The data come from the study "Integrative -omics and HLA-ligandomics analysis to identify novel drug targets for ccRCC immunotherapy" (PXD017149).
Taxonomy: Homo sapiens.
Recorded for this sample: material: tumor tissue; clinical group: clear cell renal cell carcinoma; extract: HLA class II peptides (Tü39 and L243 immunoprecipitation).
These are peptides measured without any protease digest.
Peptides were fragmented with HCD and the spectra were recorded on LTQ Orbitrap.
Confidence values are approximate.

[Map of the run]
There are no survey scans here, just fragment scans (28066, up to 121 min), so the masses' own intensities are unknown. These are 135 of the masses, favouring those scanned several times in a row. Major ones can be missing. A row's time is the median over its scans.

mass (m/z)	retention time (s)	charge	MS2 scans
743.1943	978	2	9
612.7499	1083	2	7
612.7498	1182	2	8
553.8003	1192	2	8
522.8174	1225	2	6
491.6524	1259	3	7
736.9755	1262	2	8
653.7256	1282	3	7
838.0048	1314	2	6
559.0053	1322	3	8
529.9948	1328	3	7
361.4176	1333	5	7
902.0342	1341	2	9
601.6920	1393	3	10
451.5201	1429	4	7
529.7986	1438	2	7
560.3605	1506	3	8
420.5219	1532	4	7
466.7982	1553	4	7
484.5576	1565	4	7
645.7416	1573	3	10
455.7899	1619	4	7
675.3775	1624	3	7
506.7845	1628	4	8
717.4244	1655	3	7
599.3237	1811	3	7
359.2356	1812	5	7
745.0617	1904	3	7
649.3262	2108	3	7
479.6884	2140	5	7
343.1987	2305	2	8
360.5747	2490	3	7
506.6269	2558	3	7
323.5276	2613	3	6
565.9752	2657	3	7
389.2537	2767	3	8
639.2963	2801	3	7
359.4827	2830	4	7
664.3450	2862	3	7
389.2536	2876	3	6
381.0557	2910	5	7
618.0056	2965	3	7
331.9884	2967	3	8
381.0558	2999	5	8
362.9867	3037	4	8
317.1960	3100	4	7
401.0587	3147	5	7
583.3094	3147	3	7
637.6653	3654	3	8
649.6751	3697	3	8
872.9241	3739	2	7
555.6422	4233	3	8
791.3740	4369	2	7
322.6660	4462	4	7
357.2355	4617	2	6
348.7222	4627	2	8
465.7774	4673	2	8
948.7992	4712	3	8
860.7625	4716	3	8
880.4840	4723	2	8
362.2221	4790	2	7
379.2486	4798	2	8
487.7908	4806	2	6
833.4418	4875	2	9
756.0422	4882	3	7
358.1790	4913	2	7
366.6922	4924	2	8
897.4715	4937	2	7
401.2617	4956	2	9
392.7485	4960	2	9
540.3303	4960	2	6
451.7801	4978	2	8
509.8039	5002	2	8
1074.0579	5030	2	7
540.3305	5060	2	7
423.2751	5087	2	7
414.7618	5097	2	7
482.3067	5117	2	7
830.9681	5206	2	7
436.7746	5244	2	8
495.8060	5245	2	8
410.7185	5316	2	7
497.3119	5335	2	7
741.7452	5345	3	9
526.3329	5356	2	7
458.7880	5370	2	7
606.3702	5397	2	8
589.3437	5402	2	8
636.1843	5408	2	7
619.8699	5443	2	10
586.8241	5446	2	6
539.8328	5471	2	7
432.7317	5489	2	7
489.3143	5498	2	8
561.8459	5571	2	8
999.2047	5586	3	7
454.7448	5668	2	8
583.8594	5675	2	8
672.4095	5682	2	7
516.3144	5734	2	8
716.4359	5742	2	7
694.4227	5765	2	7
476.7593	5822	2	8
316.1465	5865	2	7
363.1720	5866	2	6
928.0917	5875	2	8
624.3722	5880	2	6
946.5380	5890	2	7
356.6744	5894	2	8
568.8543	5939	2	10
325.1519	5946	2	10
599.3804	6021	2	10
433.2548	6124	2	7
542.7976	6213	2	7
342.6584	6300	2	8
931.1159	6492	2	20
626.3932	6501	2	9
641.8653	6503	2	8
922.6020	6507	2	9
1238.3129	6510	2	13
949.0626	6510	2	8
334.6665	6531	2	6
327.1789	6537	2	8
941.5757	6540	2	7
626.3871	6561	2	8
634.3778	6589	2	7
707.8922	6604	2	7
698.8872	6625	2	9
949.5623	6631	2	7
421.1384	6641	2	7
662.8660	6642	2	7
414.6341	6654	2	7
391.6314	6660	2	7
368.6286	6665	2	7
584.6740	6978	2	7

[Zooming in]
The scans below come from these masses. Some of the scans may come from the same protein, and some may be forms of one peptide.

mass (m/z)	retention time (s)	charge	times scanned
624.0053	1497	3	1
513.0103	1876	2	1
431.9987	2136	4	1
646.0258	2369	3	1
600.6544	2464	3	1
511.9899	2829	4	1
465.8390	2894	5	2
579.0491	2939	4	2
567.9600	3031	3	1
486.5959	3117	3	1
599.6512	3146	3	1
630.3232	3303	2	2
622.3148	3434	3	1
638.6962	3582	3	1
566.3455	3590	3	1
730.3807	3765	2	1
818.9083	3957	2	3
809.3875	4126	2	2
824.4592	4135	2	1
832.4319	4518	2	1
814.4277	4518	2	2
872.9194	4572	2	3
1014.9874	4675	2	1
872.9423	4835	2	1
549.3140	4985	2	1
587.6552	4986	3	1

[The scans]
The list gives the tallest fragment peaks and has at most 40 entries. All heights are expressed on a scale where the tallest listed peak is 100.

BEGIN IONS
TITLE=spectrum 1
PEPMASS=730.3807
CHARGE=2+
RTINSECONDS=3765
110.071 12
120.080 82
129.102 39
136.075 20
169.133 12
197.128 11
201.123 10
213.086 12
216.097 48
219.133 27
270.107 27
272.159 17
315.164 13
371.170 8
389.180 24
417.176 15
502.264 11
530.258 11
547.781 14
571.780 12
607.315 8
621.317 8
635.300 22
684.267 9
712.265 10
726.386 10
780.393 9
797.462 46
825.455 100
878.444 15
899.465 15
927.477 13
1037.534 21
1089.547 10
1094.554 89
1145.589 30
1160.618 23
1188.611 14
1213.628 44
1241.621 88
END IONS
Top hit: TNVPRASVPDGFLS (0.99)
Source protein: Macrophage migration inhibitory factor (MIF, P14174)
Peak identities: {"219.133": "y2+", "635.300": "y6+", "1145.589": "y11+", "216.097": "b2+", "315.164": "b3+", "726.386": "b7+", "825.455": "b8+", "1037.534": "b10+", "1094.554": "b11+", "547.781": "b11++", "1241.621": "b12+", "621.317": "b12++", "201.123": "y2-H2O+", "797.462": "a8+", "1213.628": "a12+", "169.133": "VP-CO internal", "197.128": "VP internal", "213.086": "PD internal", "270.107": "PDG internal", "417.176": "PDGF internal", "530.258": "PDGFL internal", "120.080": "imm F"}

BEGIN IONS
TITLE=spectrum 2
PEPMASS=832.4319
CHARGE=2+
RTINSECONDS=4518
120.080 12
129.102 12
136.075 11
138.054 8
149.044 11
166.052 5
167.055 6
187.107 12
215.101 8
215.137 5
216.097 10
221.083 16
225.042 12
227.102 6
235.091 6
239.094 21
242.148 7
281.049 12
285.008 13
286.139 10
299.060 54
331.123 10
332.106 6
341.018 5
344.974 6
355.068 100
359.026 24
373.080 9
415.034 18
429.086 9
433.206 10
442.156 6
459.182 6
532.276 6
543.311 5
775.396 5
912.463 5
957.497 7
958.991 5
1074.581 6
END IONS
Top hit: DVAFVKDVTVLQNTD (0.99)
Source protein: Lactotransferrin (LTF, P02788)
Peak identities: {"235.091": "y2+", "215.101": "b2+", "286.139": "b3+", "433.206": "b4+", "532.276": "b5+", "775.396": "b7+", "1074.581": "b10+", "331.123": "y3-H2O+", "332.106": "y3-NH3+", "459.182": "y4-H2O+", "957.497": "b9-H2O+", "187.107": "a2+", "120.080": "imm F"}

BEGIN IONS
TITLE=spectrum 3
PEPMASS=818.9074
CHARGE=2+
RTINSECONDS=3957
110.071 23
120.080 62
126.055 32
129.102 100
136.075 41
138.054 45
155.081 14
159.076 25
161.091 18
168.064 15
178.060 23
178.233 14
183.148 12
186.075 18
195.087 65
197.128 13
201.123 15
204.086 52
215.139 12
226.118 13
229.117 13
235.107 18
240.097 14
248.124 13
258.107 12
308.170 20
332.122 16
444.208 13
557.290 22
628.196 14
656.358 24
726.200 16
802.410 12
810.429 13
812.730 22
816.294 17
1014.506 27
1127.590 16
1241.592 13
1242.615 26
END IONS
Top hit: AKEDIVTEQIDFSAA (0.99)
Source protein: PALM2-AKAP2 fusion protein (PALM2AKAP2, Q9Y2D5)
Peak identities: {"161.091": "y2+", "248.124": "y3+", "444.208": "b4+", "557.290": "b5+", "656.358": "b6+", "1014.506": "b9+", "1127.590": "b10+", "1242.615": "b11+", "120.080": "imm F"}

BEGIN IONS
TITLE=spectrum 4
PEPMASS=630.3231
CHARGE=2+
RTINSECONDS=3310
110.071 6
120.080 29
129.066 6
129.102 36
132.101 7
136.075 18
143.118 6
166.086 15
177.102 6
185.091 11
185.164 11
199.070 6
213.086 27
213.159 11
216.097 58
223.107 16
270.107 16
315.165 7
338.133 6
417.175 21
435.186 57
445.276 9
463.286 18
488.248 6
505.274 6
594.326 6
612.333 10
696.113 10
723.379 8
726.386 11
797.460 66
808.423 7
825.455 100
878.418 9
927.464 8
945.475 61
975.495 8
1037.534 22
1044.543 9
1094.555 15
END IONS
Compared with scan 1, this peptide measures about 200.12 Da lighter. The peaks in common include scan 1's b2+, b3+, b7+, b8+, b10+ and b11+. Moved by the same mass: that scan's y6+ to 435.186 (y4+ here), y11+ to 945.475 (y9+ here).
Top hit: TNVPRASVPDGF (0.99)
Source protein: Macrophage migration inhibitory factor (MIF, P14174)
Peak identities: {"166.086": "y1+", "223.107": "y2+", "338.133": "y3+", "435.186": "y4+", "945.475": "y9+", "1044.543": "y10+", "216.097": "b2+", "315.165": "b3+", "726.386": "b7+", "825.455": "b8+", "1037.534": "b10+", "1094.555": "b11+", "417.175": "y4-H2O+", "927.464": "y9-H2O+", "199.070": "b2-NH3+", "808.423": "b8-NH3+", "797.460": "a8+", "185.091": "PD-CO internal", "213.086": "PD internal", "270.107": "PDG internal", "120.080": "imm F"}

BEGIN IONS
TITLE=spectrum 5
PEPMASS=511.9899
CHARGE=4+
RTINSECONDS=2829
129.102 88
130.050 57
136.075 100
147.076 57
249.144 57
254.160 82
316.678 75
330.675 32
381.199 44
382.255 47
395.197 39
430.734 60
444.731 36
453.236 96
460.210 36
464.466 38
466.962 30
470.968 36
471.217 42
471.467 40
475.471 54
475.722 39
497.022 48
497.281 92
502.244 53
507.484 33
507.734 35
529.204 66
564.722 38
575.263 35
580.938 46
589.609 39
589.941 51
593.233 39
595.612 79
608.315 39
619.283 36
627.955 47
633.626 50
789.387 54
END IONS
Top hit: EYGTSCDKTTAVEYNKVH (0.60); alternatively something else (0.40)
Source protein: Zinc finger protein 658 (ZNF658, Q5TYW1) (or a close relative), if the peptide is right
Peak identities: {"497.281": "y4+", "249.144": "y4++", "330.675": "y5++", "789.387": "y6+", "395.197": "y6++", "444.731": "y7++", "507.484": "p-H2O++++", "507.734": "p-NH3++++", "136.075": "imm Y"}

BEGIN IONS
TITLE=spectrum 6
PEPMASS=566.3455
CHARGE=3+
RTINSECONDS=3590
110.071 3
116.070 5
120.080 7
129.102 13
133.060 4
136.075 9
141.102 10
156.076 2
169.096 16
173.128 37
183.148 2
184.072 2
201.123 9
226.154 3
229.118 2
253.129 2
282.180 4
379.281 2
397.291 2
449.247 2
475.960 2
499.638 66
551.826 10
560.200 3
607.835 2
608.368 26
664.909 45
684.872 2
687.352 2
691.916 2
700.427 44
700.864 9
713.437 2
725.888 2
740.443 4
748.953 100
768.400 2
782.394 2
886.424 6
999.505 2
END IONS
Top hit: SIPAILFLPRKRSQA (0.90)
Source protein: C-C motif chemokine 21 (CCL21, O00585)
Peak identities: {"551.826": "y9++", "608.368": "y10++", "664.909": "y11++", "700.427": "y12++", "748.953": "y13++", "499.638": "y13+++", "201.123": "b2+", "691.916": "y12-NH3++", "740.443": "y13-NH3++", "173.128": "a2+", "141.102": "PA-CO internal", "169.096": "PA internal", "282.180": "IPA internal", "120.080": "imm F"}

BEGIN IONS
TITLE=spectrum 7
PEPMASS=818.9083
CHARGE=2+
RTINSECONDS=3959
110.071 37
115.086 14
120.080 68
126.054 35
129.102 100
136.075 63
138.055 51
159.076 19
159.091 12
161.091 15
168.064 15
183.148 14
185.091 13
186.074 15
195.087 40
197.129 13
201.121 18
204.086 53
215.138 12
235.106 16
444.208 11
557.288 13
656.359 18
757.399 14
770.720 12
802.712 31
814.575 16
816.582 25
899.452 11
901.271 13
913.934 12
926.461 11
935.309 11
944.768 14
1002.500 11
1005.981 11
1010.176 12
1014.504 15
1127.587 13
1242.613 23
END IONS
The same precursor as scan 3 and at about the same time. The peaks in common include that scan's b4+, b5+, b6+, b9+, b10+, b11+ and y2+.
Top hit: AKEDIVTEQIDFSAA (0.99)
Source protein: PALM2-AKAP2 fusion protein (PALM2AKAP2, Q9Y2D5)
Peak identities: {"161.091": "y2+", "444.208": "b4+", "557.288": "b5+", "656.359": "b6+", "757.399": "b7+", "1014.504": "b9+", "1127.587": "b10+", "1242.613": "b11+", "120.080": "imm F"}

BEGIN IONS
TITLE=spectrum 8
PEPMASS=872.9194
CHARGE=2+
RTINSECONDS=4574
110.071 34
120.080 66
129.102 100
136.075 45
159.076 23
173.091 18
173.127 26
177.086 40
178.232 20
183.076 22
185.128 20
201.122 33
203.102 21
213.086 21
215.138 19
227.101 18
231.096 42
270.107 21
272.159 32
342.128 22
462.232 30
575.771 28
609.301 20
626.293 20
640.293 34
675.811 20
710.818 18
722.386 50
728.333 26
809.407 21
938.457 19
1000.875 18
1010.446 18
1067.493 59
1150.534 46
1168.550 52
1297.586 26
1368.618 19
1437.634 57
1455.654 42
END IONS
Top hit: KAFDFLSEETEASLAS (0.99)
Source protein: C-Jun-amino-terminal kinase-interacting protein 4 (SPAG9, O60271)
Peak identities: {"177.086": "y2+", "462.232": "b4+", "609.301": "b5+", "722.386": "b6+", "809.407": "b7+", "938.457": "b8+", "1067.493": "b9+", "1168.550": "b10+", "1297.586": "b11+", "1368.618": "b12+", "1455.654": "b13+", "728.333": "b13++", "159.076": "y2-H2O+", "272.159": "y3-H2O+", "1150.534": "b10-H2O+", "575.771": "b10-H2O++", "640.293": "b11-H2O++", "675.811": "b12-H2O++", "1437.634": "b13-H2O+", "173.127": "LS-CO internal", "185.128": "LA internal", "201.122": "LS internal", "203.102": "ET-CO internal", "213.086": "ET-H2O internal", "231.096": "ET internal", "120.080": "imm F"}

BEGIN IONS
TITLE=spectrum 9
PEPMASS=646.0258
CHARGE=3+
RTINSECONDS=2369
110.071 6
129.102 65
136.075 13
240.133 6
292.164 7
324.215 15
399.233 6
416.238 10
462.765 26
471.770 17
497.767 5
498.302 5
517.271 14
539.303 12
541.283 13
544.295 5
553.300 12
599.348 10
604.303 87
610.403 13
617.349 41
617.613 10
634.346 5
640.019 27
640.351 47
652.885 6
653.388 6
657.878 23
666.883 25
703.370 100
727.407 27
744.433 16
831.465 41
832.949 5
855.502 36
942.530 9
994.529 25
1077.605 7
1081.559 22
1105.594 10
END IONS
Top hit: [+42.0106]-SIRVTQKSYKVSTSGPR (0.99)
Source protein: Keratin, type II cytoskeletal 8 (KRT8, P05787) (or a close relative)
Peak identities: {"517.271": "y5+", "604.303": "y6+", "703.370": "y7+", "831.465": "y8+", "416.238": "y8++", "994.529": "y9+", "497.767": "y9++", "1081.559": "y10+", "541.283": "y10++", "399.233": "b3+", "498.302": "b4+", "599.348": "b5+", "727.407": "b6+", "855.502": "b7+", "942.530": "b8+", "471.770": "b8++", "1105.594": "b9+", "553.300": "b9++", "617.349": "b10++", "666.883": "b11++", "832.949": "b15++", "462.765": "b8-H2O++", "544.295": "b9-H2O++", "657.878": "b11-H2O++", "1077.605": "a9+", "640.019": "p-H2O+++", "640.351": "p-NH3+++", "292.164": "YK internal", "136.075": "imm Y"}

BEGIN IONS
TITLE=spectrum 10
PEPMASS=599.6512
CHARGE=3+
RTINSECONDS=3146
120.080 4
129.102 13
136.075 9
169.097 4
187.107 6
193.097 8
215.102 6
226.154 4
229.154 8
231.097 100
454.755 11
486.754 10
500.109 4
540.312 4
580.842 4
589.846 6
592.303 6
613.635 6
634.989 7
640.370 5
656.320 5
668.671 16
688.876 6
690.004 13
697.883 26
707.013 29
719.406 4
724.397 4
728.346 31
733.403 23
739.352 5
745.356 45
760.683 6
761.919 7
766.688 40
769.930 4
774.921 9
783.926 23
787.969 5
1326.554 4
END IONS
Top hit: KPSPRLGELTVTDATPD (0.90)
Source protein: Tenascin-X (TNXB, P22105)
Peak identities: {"231.097": "y2+", "226.154": "b2+", "540.312": "b10++", "589.846": "b11++", "640.370": "b12++", "697.883": "b13++", "733.403": "b14++", "783.926": "b15++", "580.842": "b11-H2O++", "688.876": "b13-H2O++", "724.397": "b14-H2O++", "774.921": "b15-H2O++"}

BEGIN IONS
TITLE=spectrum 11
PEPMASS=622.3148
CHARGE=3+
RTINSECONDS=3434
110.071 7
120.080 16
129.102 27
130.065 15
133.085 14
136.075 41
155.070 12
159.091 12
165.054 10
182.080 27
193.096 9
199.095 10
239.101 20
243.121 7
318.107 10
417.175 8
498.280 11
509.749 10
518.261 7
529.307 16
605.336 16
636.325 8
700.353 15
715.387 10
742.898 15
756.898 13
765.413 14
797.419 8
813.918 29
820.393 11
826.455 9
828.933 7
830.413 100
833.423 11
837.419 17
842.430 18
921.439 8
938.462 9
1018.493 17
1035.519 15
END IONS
Top hit: SARLTWDPTSRQINGY (0.99)
Source protein: Collagen alpha-1(XIV) chain (COL14A1, Q05707)
Peak identities: {"182.080": "y1+", "239.101": "y2+", "837.419": "y7+", "938.462": "y8+", "1035.519": "y9+", "518.261": "y9++", "529.307": "b5+", "715.387": "b6+", "830.413": "b7+", "636.325": "b11++", "700.353": "b12++", "756.898": "b13++", "813.918": "b14++", "842.430": "b15++", "820.393": "y7-NH3+", "921.439": "y8-NH3+", "1018.493": "y9-NH3+", "509.749": "y9-NH3++", "833.423": "b15-H2O++", "136.075": "imm Y", "159.091": "imm W"}

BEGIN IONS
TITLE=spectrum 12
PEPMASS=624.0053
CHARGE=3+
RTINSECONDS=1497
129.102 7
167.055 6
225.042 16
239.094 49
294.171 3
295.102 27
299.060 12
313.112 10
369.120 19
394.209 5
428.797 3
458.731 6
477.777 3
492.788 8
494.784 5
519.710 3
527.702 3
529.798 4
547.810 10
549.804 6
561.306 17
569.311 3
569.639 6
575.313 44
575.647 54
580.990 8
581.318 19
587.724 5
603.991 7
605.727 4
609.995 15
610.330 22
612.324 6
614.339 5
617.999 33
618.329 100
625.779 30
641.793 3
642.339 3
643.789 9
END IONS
Top hit: EKLRRAAEEAERQRQ (0.60); alternatively something else (0.40)
Source protein: Hepatocyte growth factor-regulated tyrosine kinase substrate (HGS, O14964), if the peptide is right
Peak identities: {"294.171": "y4++", "394.209": "y6++", "458.731": "y7++", "580.990": "y14+++", "477.777": "b8++", "642.339": "b11++", "569.311": "b10-NH3++", "617.999": "p-H2O+++", "618.329": "p-NH3+++"}

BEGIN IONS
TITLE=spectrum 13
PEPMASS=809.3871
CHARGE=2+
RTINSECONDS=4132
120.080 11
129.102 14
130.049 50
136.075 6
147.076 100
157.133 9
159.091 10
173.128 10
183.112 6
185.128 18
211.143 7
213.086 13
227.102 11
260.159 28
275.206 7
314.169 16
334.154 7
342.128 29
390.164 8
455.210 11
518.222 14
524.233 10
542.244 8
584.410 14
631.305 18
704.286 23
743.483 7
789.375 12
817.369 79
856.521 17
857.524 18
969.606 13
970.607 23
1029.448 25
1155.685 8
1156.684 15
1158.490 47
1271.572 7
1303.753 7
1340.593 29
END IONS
Top hit: LPEYQGEPDEISIQ (0.99)
Source protein: Inosine triphosphate pyrophosphatase (ITPA, Q9BY32)
Peak identities: {"147.076": "y1+", "260.159": "y2+", "211.143": "b2+", "631.305": "b5+", "817.369": "b7+", "1029.448": "b9+", "1158.490": "b10+", "1271.572": "b11+", "130.049": "y1-NH3+", "1340.593": "b12-H2O+", "789.375": "a7+", "213.086": "PD internal", "227.102": "PE internal", "342.128": "EPD internal", "390.164": "PEY internal", "455.210": "PDEI internal", "518.222": "PEYQ internal", "542.244": "PDEIS internal", "704.286": "PEYQGE internal", "136.075": "imm Y"}

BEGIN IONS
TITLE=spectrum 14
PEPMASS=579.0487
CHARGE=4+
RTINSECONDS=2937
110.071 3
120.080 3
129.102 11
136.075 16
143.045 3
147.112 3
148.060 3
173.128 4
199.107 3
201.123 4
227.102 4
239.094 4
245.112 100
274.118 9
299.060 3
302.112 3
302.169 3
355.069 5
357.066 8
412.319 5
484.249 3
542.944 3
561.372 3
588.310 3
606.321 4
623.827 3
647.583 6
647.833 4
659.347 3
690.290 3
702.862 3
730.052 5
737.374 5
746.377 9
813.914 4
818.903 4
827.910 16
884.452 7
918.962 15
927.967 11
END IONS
Top hit: KPSKQSNNKYAASSYLSLTPE (0.99)
Source protein: Immunoglobulin lambda-1 light chain (P0DOX8) (or a close relative)
Peak identities: {"148.060": "y1+", "245.112": "y2+", "884.452": "b8+", "588.310": "b10++", "623.827": "b11++", "659.347": "b12++", "702.862": "b13++", "746.377": "b14++", "827.910": "b15++", "927.967": "b17++", "227.102": "y2-H2O+", "737.374": "b14-H2O++", "818.903": "b15-H2O++", "918.962": "b17-H2O++", "173.128": "LS-CO internal", "199.107": "TP internal", "201.123": "LS internal", "302.169": "SLT internal", "136.075": "imm Y"}

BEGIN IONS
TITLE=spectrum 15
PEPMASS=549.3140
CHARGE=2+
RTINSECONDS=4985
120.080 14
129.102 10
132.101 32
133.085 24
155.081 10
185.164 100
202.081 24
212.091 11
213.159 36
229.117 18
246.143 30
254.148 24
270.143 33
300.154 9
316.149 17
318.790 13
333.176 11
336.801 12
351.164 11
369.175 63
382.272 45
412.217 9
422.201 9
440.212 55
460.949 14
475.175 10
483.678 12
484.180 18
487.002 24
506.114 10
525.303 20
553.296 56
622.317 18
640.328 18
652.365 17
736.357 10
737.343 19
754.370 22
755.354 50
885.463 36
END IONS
Top hit: DLGPGLSVLGGL (0.95)
Source protein: Zinc transporter ZIP5 (SLC39A5, Q6ZMH5)
Peak identities: {"132.101": "y1+", "246.143": "y3+", "229.117": "b2+", "440.212": "b5+", "553.296": "b6+", "640.328": "b7+", "422.201": "b5-H2O+", "622.317": "b7-H2O+", "412.217": "a5+", "525.303": "a6+"}

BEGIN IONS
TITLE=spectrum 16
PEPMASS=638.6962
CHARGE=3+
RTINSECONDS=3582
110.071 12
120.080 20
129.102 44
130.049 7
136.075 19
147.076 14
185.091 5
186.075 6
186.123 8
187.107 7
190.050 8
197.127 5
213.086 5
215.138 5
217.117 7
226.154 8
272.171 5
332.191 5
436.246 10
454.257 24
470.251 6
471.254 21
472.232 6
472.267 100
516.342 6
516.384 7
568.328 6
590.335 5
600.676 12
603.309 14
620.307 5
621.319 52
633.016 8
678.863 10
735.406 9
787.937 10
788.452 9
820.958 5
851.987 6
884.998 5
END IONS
Top hit: NPKATLRYFQHLLGKQ (0.90)
Source protein: Hypoxia up-regulated protein 1 (HYOU1, Q9Y4L1)
Peak identities: {"147.076": "y1+", "332.191": "y3+", "787.937": "y13++", "851.987": "y14++", "568.328": "y14+++", "600.676": "y15+++", "678.863": "b11++", "735.406": "b12++", "130.049": "y1-NH3+", "633.016": "p-NH3+++", "110.071": "imm H", "120.080": "imm F", "136.075": "imm Y"}

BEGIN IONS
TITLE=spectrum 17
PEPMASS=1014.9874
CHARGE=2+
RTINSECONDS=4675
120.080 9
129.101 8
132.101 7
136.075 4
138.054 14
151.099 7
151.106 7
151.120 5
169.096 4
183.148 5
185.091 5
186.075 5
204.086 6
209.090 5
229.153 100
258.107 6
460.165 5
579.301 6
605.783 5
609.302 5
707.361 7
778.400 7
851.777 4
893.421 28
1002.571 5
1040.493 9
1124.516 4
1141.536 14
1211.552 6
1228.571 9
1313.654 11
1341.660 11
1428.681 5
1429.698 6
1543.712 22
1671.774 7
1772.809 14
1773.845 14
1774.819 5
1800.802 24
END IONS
Top hit: FRQFQADFTSLSDQEPL (0.99)
Source protein: Plasminogen activator inhibitor 1 (SERPINE1, P05121)
Peak identities: {"132.101": "y1+", "229.153": "y2+", "579.301": "b4+", "707.361": "b5+", "778.400": "b6+", "893.421": "b7+", "1040.493": "b8+", "1141.536": "b9+", "1228.571": "b10+", "1341.660": "b11+", "1428.681": "b12+", "1543.712": "b13+", "1671.774": "b14+", "1800.802": "b15+", "1124.516": "b9-NH3+", "1211.552": "b10-NH3+", "605.783": "b10-H2O++", "1313.654": "a11+", "1772.809": "a15+", "258.107": "QE internal", "460.165": "SDQE internal", "120.080": "imm F"}

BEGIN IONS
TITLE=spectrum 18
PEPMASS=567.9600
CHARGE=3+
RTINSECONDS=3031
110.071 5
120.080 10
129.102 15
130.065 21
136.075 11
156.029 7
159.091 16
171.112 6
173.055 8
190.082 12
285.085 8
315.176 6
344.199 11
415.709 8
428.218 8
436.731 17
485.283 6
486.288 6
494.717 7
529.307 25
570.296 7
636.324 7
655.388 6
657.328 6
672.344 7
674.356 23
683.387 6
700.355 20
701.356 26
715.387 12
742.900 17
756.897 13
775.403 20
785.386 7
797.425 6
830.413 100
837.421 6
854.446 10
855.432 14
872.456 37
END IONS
Compared with scan 11, the neutral mass is about 163.06 Da lighter. Shared peaks include that scan's b5+, b6+, b7+, b11++, b12++ and b13++. Moved by the same mass, divided by the ion's charge: that scan's y7+ to 674.356 (y6+ here), y8+ to 775.403 (y7+ here), y9+ to 872.456 (y8+ here), y9++ to 436.731 (y8++ here).
Top hit: SARLTWDPTSRQING (0.99)
Source protein: Collagen alpha-1(XIV) chain (COL14A1, Q05707)
Peak identities: {"190.082": "y2+", "674.356": "y6+", "775.403": "y7+", "872.456": "y8+", "436.731": "y8++", "315.176": "b3+", "529.307": "b5+", "715.387": "b6+", "830.413": "b7+", "415.709": "b7++", "636.324": "b11++", "700.355": "b12++", "756.897": "b13++", "173.055": "y2-NH3+", "570.296": "y5-NH3+", "657.328": "y6-NH3+", "854.446": "y8-H2O+", "855.432": "y8-NH3+", "428.218": "y8-NH3++", "485.283": "SRQI internal", "159.091": "imm W"}

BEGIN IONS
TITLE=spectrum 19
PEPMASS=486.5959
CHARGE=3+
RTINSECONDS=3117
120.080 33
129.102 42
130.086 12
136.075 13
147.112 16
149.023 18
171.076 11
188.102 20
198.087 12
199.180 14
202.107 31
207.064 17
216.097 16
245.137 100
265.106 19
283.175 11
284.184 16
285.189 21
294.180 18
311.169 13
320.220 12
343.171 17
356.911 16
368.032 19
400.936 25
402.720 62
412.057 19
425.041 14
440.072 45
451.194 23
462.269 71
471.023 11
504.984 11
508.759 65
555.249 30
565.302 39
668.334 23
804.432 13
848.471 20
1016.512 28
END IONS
Top hit: NTILPDARDPAFK (0.99)
Source protein: Lysosome-associated membrane glycoprotein 1 (LAMP1, P11279)
Peak identities: {"147.112": "y1+", "294.180": "y2+", "462.269": "y4+", "804.432": "y7+", "402.720": "y7++", "1016.512": "y9+", "508.759": "y9++", "565.302": "y10++", "216.097": "b2+", "129.102": "y1-H2O+", "130.086": "y1-NH3+", "198.087": "b2-H2O+", "311.169": "b3-H2O+", "188.102": "a2+", "343.171": "DAR internal", "555.249": "PDARD internal", "120.080": "imm F"}

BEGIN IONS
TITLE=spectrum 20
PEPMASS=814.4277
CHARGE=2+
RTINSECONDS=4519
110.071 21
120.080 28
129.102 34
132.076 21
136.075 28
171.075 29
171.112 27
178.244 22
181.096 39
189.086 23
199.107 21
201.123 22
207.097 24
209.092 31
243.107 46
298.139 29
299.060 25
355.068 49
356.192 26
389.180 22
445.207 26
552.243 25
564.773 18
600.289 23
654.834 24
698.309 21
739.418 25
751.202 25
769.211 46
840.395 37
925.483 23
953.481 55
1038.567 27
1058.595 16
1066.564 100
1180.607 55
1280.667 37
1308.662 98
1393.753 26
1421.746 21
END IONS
Top hit: [-17.0265]-QPPTYNRIINQIST (0.99)
Source protein: Angiopoietin-related protein 2 (ANGPTL2, Q9UKU9)
Peak identities: {"207.097": "y2+", "1058.595": "y9+", "209.092": "b2+", "840.395": "b7+", "953.481": "b8+", "1066.564": "b9+", "1180.607": "b10+", "1308.662": "b11+", "654.834": "b11++", "1421.746": "b12+", "189.086": "y2-H2O+", "389.180": "b4-H2O+", "552.243": "b5-H2O+", "181.096": "a2+", "925.483": "a8+", "1038.567": "a9+", "1280.667": "a11+", "1393.753": "a12+", "171.112": "PT-CO internal", "199.107": "PT internal", "201.123": "IS internal", "243.107": "NQ internal", "356.192": "INQ internal", "136.075": "imm Y"}

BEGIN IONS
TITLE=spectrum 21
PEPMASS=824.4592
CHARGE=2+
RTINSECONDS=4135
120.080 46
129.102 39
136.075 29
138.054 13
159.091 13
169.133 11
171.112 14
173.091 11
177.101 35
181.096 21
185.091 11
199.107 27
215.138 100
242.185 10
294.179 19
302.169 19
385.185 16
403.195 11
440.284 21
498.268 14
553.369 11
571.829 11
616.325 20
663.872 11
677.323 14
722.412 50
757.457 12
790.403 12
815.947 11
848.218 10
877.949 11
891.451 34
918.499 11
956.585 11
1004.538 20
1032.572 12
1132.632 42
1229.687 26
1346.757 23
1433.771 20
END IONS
Top hit: GFPTIKIFQKGESPV (0.99)
Source protein: Protein disulfide-isomerase A6 (PDIA6, Q15084)
Peak identities: {"215.138": "y2+", "302.169": "y3+", "616.325": "y6+", "891.451": "y8+", "1004.538": "y9+", "1132.632": "y10+", "722.412": "y13++", "403.195": "b4+", "757.457": "b7+", "1032.572": "b9+", "1433.771": "b13+", "385.185": "b4-H2O+", "498.268": "b5-H2O+", "571.829": "b10-H2O++", "177.101": "a2+", "815.947": "p-NH3++", "171.112": "PT-CO internal", "181.096": "PT-H2O internal", "185.091": "SP internal", "199.107": "PT internal", "242.185": "IK internal", "440.284": "PTIK internal", "553.369": "PTIKI internal", "120.080": "imm F"}

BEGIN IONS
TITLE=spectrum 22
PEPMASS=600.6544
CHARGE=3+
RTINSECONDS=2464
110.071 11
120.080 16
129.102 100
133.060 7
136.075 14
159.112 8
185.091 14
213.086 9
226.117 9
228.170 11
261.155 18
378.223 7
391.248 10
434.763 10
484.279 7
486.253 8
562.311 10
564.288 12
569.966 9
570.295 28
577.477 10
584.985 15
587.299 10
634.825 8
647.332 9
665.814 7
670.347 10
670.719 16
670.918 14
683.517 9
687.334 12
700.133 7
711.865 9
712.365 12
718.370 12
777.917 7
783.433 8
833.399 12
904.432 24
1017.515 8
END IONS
Top hit: DPSKNKIIADADATVKN (0.99)
Source protein: Laminin subunit alpha-2 (LAMA2, P24043)
Peak identities: {"133.060": "y1+", "261.155": "y2+", "647.332": "y6+", "718.370": "y7+", "833.399": "y8+", "904.432": "y9+", "1017.515": "y10+", "562.311": "y16+++", "213.086": "b2+", "670.347": "b6+", "783.433": "b7+", "484.279": "b9++", "634.825": "b12++", "711.865": "b14-H2O++", "185.091": "a2+", "712.365": "b14-H2O++ iso1"}

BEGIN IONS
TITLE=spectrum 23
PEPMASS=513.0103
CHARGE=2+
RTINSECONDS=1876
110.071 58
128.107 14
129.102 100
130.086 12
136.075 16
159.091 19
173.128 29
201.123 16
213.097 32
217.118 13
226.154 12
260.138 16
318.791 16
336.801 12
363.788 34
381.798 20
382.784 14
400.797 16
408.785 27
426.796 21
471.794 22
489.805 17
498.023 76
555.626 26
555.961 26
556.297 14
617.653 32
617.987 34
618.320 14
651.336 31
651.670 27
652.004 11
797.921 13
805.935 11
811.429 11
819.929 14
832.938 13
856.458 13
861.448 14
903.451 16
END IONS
Top hit: no reliable match

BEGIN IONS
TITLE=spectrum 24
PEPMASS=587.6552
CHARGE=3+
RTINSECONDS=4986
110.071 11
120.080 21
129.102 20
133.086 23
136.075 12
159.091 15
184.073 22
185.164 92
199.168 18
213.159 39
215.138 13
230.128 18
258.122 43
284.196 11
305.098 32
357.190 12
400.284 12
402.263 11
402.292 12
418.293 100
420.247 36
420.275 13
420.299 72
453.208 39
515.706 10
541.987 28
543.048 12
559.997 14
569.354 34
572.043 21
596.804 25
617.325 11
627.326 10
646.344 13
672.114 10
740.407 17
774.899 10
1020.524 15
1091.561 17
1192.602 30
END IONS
Top hit: LVAWVTAGFLHIPHAE (0.90)
Source protein: Amine oxidase [copper-containing] 3 (AOC3, Q16853)
Peak identities: {"453.208": "y4+", "1020.524": "y9+", "1091.561": "y10+", "1192.602": "y11+", "596.804": "y11++", "646.344": "y12++", "774.899": "y14++", "213.159": "b2+", "284.196": "b3+", "185.164": "a2+", "357.190": "VAW internal", "110.071": "imm H", "120.080": "imm F", "159.091": "imm W"}

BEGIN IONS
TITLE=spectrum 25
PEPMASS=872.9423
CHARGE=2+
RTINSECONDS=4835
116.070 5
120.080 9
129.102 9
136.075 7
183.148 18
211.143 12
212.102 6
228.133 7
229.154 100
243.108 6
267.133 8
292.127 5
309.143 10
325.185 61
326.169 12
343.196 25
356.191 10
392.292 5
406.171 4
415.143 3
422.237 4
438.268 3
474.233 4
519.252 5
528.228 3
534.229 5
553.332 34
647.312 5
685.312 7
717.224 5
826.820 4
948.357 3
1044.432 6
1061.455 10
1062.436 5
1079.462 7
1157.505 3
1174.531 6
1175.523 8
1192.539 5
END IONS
Top hit: INQYQSDETLPINPL (0.99)
Source protein: Dedicator of cytokinesis protein 2 (DOCK2, Q92608)
Peak identities: {"229.154": "y2+", "343.196": "y3+", "553.332": "y5+", "228.133": "b2+", "356.191": "b3+", "519.252": "b4+", "647.312": "b5+", "1079.462": "b9+", "1192.539": "b10+", "211.143": "y2-H2O+", "325.185": "y3-H2O+", "326.169": "y3-NH3+", "438.268": "y4-H2O+", "1061.455": "b9-H2O+", "1062.436": "b9-NH3+", "1174.531": "b10-H2O+", "1175.523": "b10-NH3+", "212.102": "NP internal", "243.108": "NQ internal", "292.127": "QY internal", "406.171": "NQY internal", "422.237": "PINP internal", "534.229": "NQYQ internal", "136.075": "imm Y"}

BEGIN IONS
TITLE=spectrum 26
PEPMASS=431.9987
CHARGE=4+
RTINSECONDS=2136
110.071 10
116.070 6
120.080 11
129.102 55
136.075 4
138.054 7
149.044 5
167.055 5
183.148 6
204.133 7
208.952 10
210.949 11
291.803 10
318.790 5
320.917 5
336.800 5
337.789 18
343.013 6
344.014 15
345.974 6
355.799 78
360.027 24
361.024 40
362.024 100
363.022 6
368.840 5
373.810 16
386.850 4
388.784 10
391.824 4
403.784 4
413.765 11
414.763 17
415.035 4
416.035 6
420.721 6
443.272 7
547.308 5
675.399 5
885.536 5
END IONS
Top hit: TGHM[+15.9949]GKLVPLKETIKG (0.90)
Source protein: ATP synthase F(1) complex subunit beta, mitochondrial (ATP5F1B, P06576)
Peak identities: {"204.133": "y2+", "547.308": "y5+", "675.399": "y6+", "885.536": "y8+", "443.272": "y8++", "420.721": "b8++", "110.071": "imm H"}

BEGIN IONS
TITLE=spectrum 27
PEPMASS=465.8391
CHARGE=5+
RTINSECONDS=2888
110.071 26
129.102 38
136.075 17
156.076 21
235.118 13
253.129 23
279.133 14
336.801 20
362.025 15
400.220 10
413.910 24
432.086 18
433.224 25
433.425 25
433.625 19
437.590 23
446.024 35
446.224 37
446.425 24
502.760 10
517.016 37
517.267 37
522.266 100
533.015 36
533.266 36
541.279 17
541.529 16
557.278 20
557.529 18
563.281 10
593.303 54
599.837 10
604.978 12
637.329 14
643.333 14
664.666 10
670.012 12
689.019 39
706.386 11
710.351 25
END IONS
Top hit: unknown

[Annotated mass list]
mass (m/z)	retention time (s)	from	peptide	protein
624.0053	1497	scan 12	EKLRRAAEEAERQRQ (uncertain)	HGS, if the peptide is right
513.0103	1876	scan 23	unlabelled	-
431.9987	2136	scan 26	TGHM[+15.9949]GKLVPLKETIKG	ATP5F1B
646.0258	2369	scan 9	[+42.0106]-SIRVTQKSYKVSTSGPR	KRT8 (or a close relative)
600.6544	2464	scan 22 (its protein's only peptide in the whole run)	DPSKNKIIADADATVKN	LAMA2 (rests on one peptide)
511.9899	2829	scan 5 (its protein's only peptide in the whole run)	EYGTSCDKTTAVEYNKVH (uncertain)	ZNF658 (or a close relative), if the peptide is right (rests on one peptide)
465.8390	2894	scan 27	unlabelled	-
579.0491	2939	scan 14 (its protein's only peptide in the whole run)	KPSKQSNNKYAASSYLSLTPE	Immunoglobulin lambda-1 light chain (P0DOX8) (or a close relative) (rests on one peptide)
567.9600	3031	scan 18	SARLTWDPTSRQING	COL14A1
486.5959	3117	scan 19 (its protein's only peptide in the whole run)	NTILPDARDPAFK	LAMP1 (rests on one peptide)
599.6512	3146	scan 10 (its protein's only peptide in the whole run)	KPSPRLGELTVTDATPD	TNXB (rests on one peptide)
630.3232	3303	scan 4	TNVPRASVPDGF	MIF
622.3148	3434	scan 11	SARLTWDPTSRQINGY	COL14A1
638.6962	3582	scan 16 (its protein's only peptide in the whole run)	NPKATLRYFQHLLGKQ	HYOU1 (rests on one peptide)
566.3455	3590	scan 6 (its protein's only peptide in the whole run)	SIPAILFLPRKRSQA	CCL21 (rests on one peptide)
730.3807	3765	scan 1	TNVPRASVPDGFLS	MIF
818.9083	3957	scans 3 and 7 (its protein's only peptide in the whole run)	AKEDIVTEQIDFSAA	PALM2AKAP2 (rests on one peptide)
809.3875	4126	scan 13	LPEYQGEPDEISIQ	ITPA
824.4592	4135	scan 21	GFPTIKIFQKGESPV	PDIA6
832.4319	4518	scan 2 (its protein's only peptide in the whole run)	DVAFVKDVTVLQNTD	LTF (rests on one peptide)
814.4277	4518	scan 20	[-17.0265]-QPPTYNRIINQIST	ANGPTL2
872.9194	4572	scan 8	KAFDFLSEETEASLAS	SPAG9
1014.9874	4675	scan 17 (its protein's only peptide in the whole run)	FRQFQADFTSLSDQEPL	SERPINE1 (rests on one peptide)
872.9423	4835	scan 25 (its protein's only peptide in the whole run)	INQYQSDETLPINPL	DOCK2 (rests on one peptide)
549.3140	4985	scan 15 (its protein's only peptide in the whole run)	DLGPGLSVLGGL	SLC39A5 (rests on one peptide)
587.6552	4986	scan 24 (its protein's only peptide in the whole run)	LVAWVTAGFLHIPHAE	AOC3 (rests on one peptide)

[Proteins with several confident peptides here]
- Scans 1 and 4: 2 peptides of Macrophage migration inhibitory factor (MIF, P14174). These scans cover residues 8-21 of its 115 residues.
- Scans 11 and 18: 2 peptides of Collagen alpha-1(XIV) chain (COL14A1, Q05707). These scans cover residues 550-565 of its 1796 residues.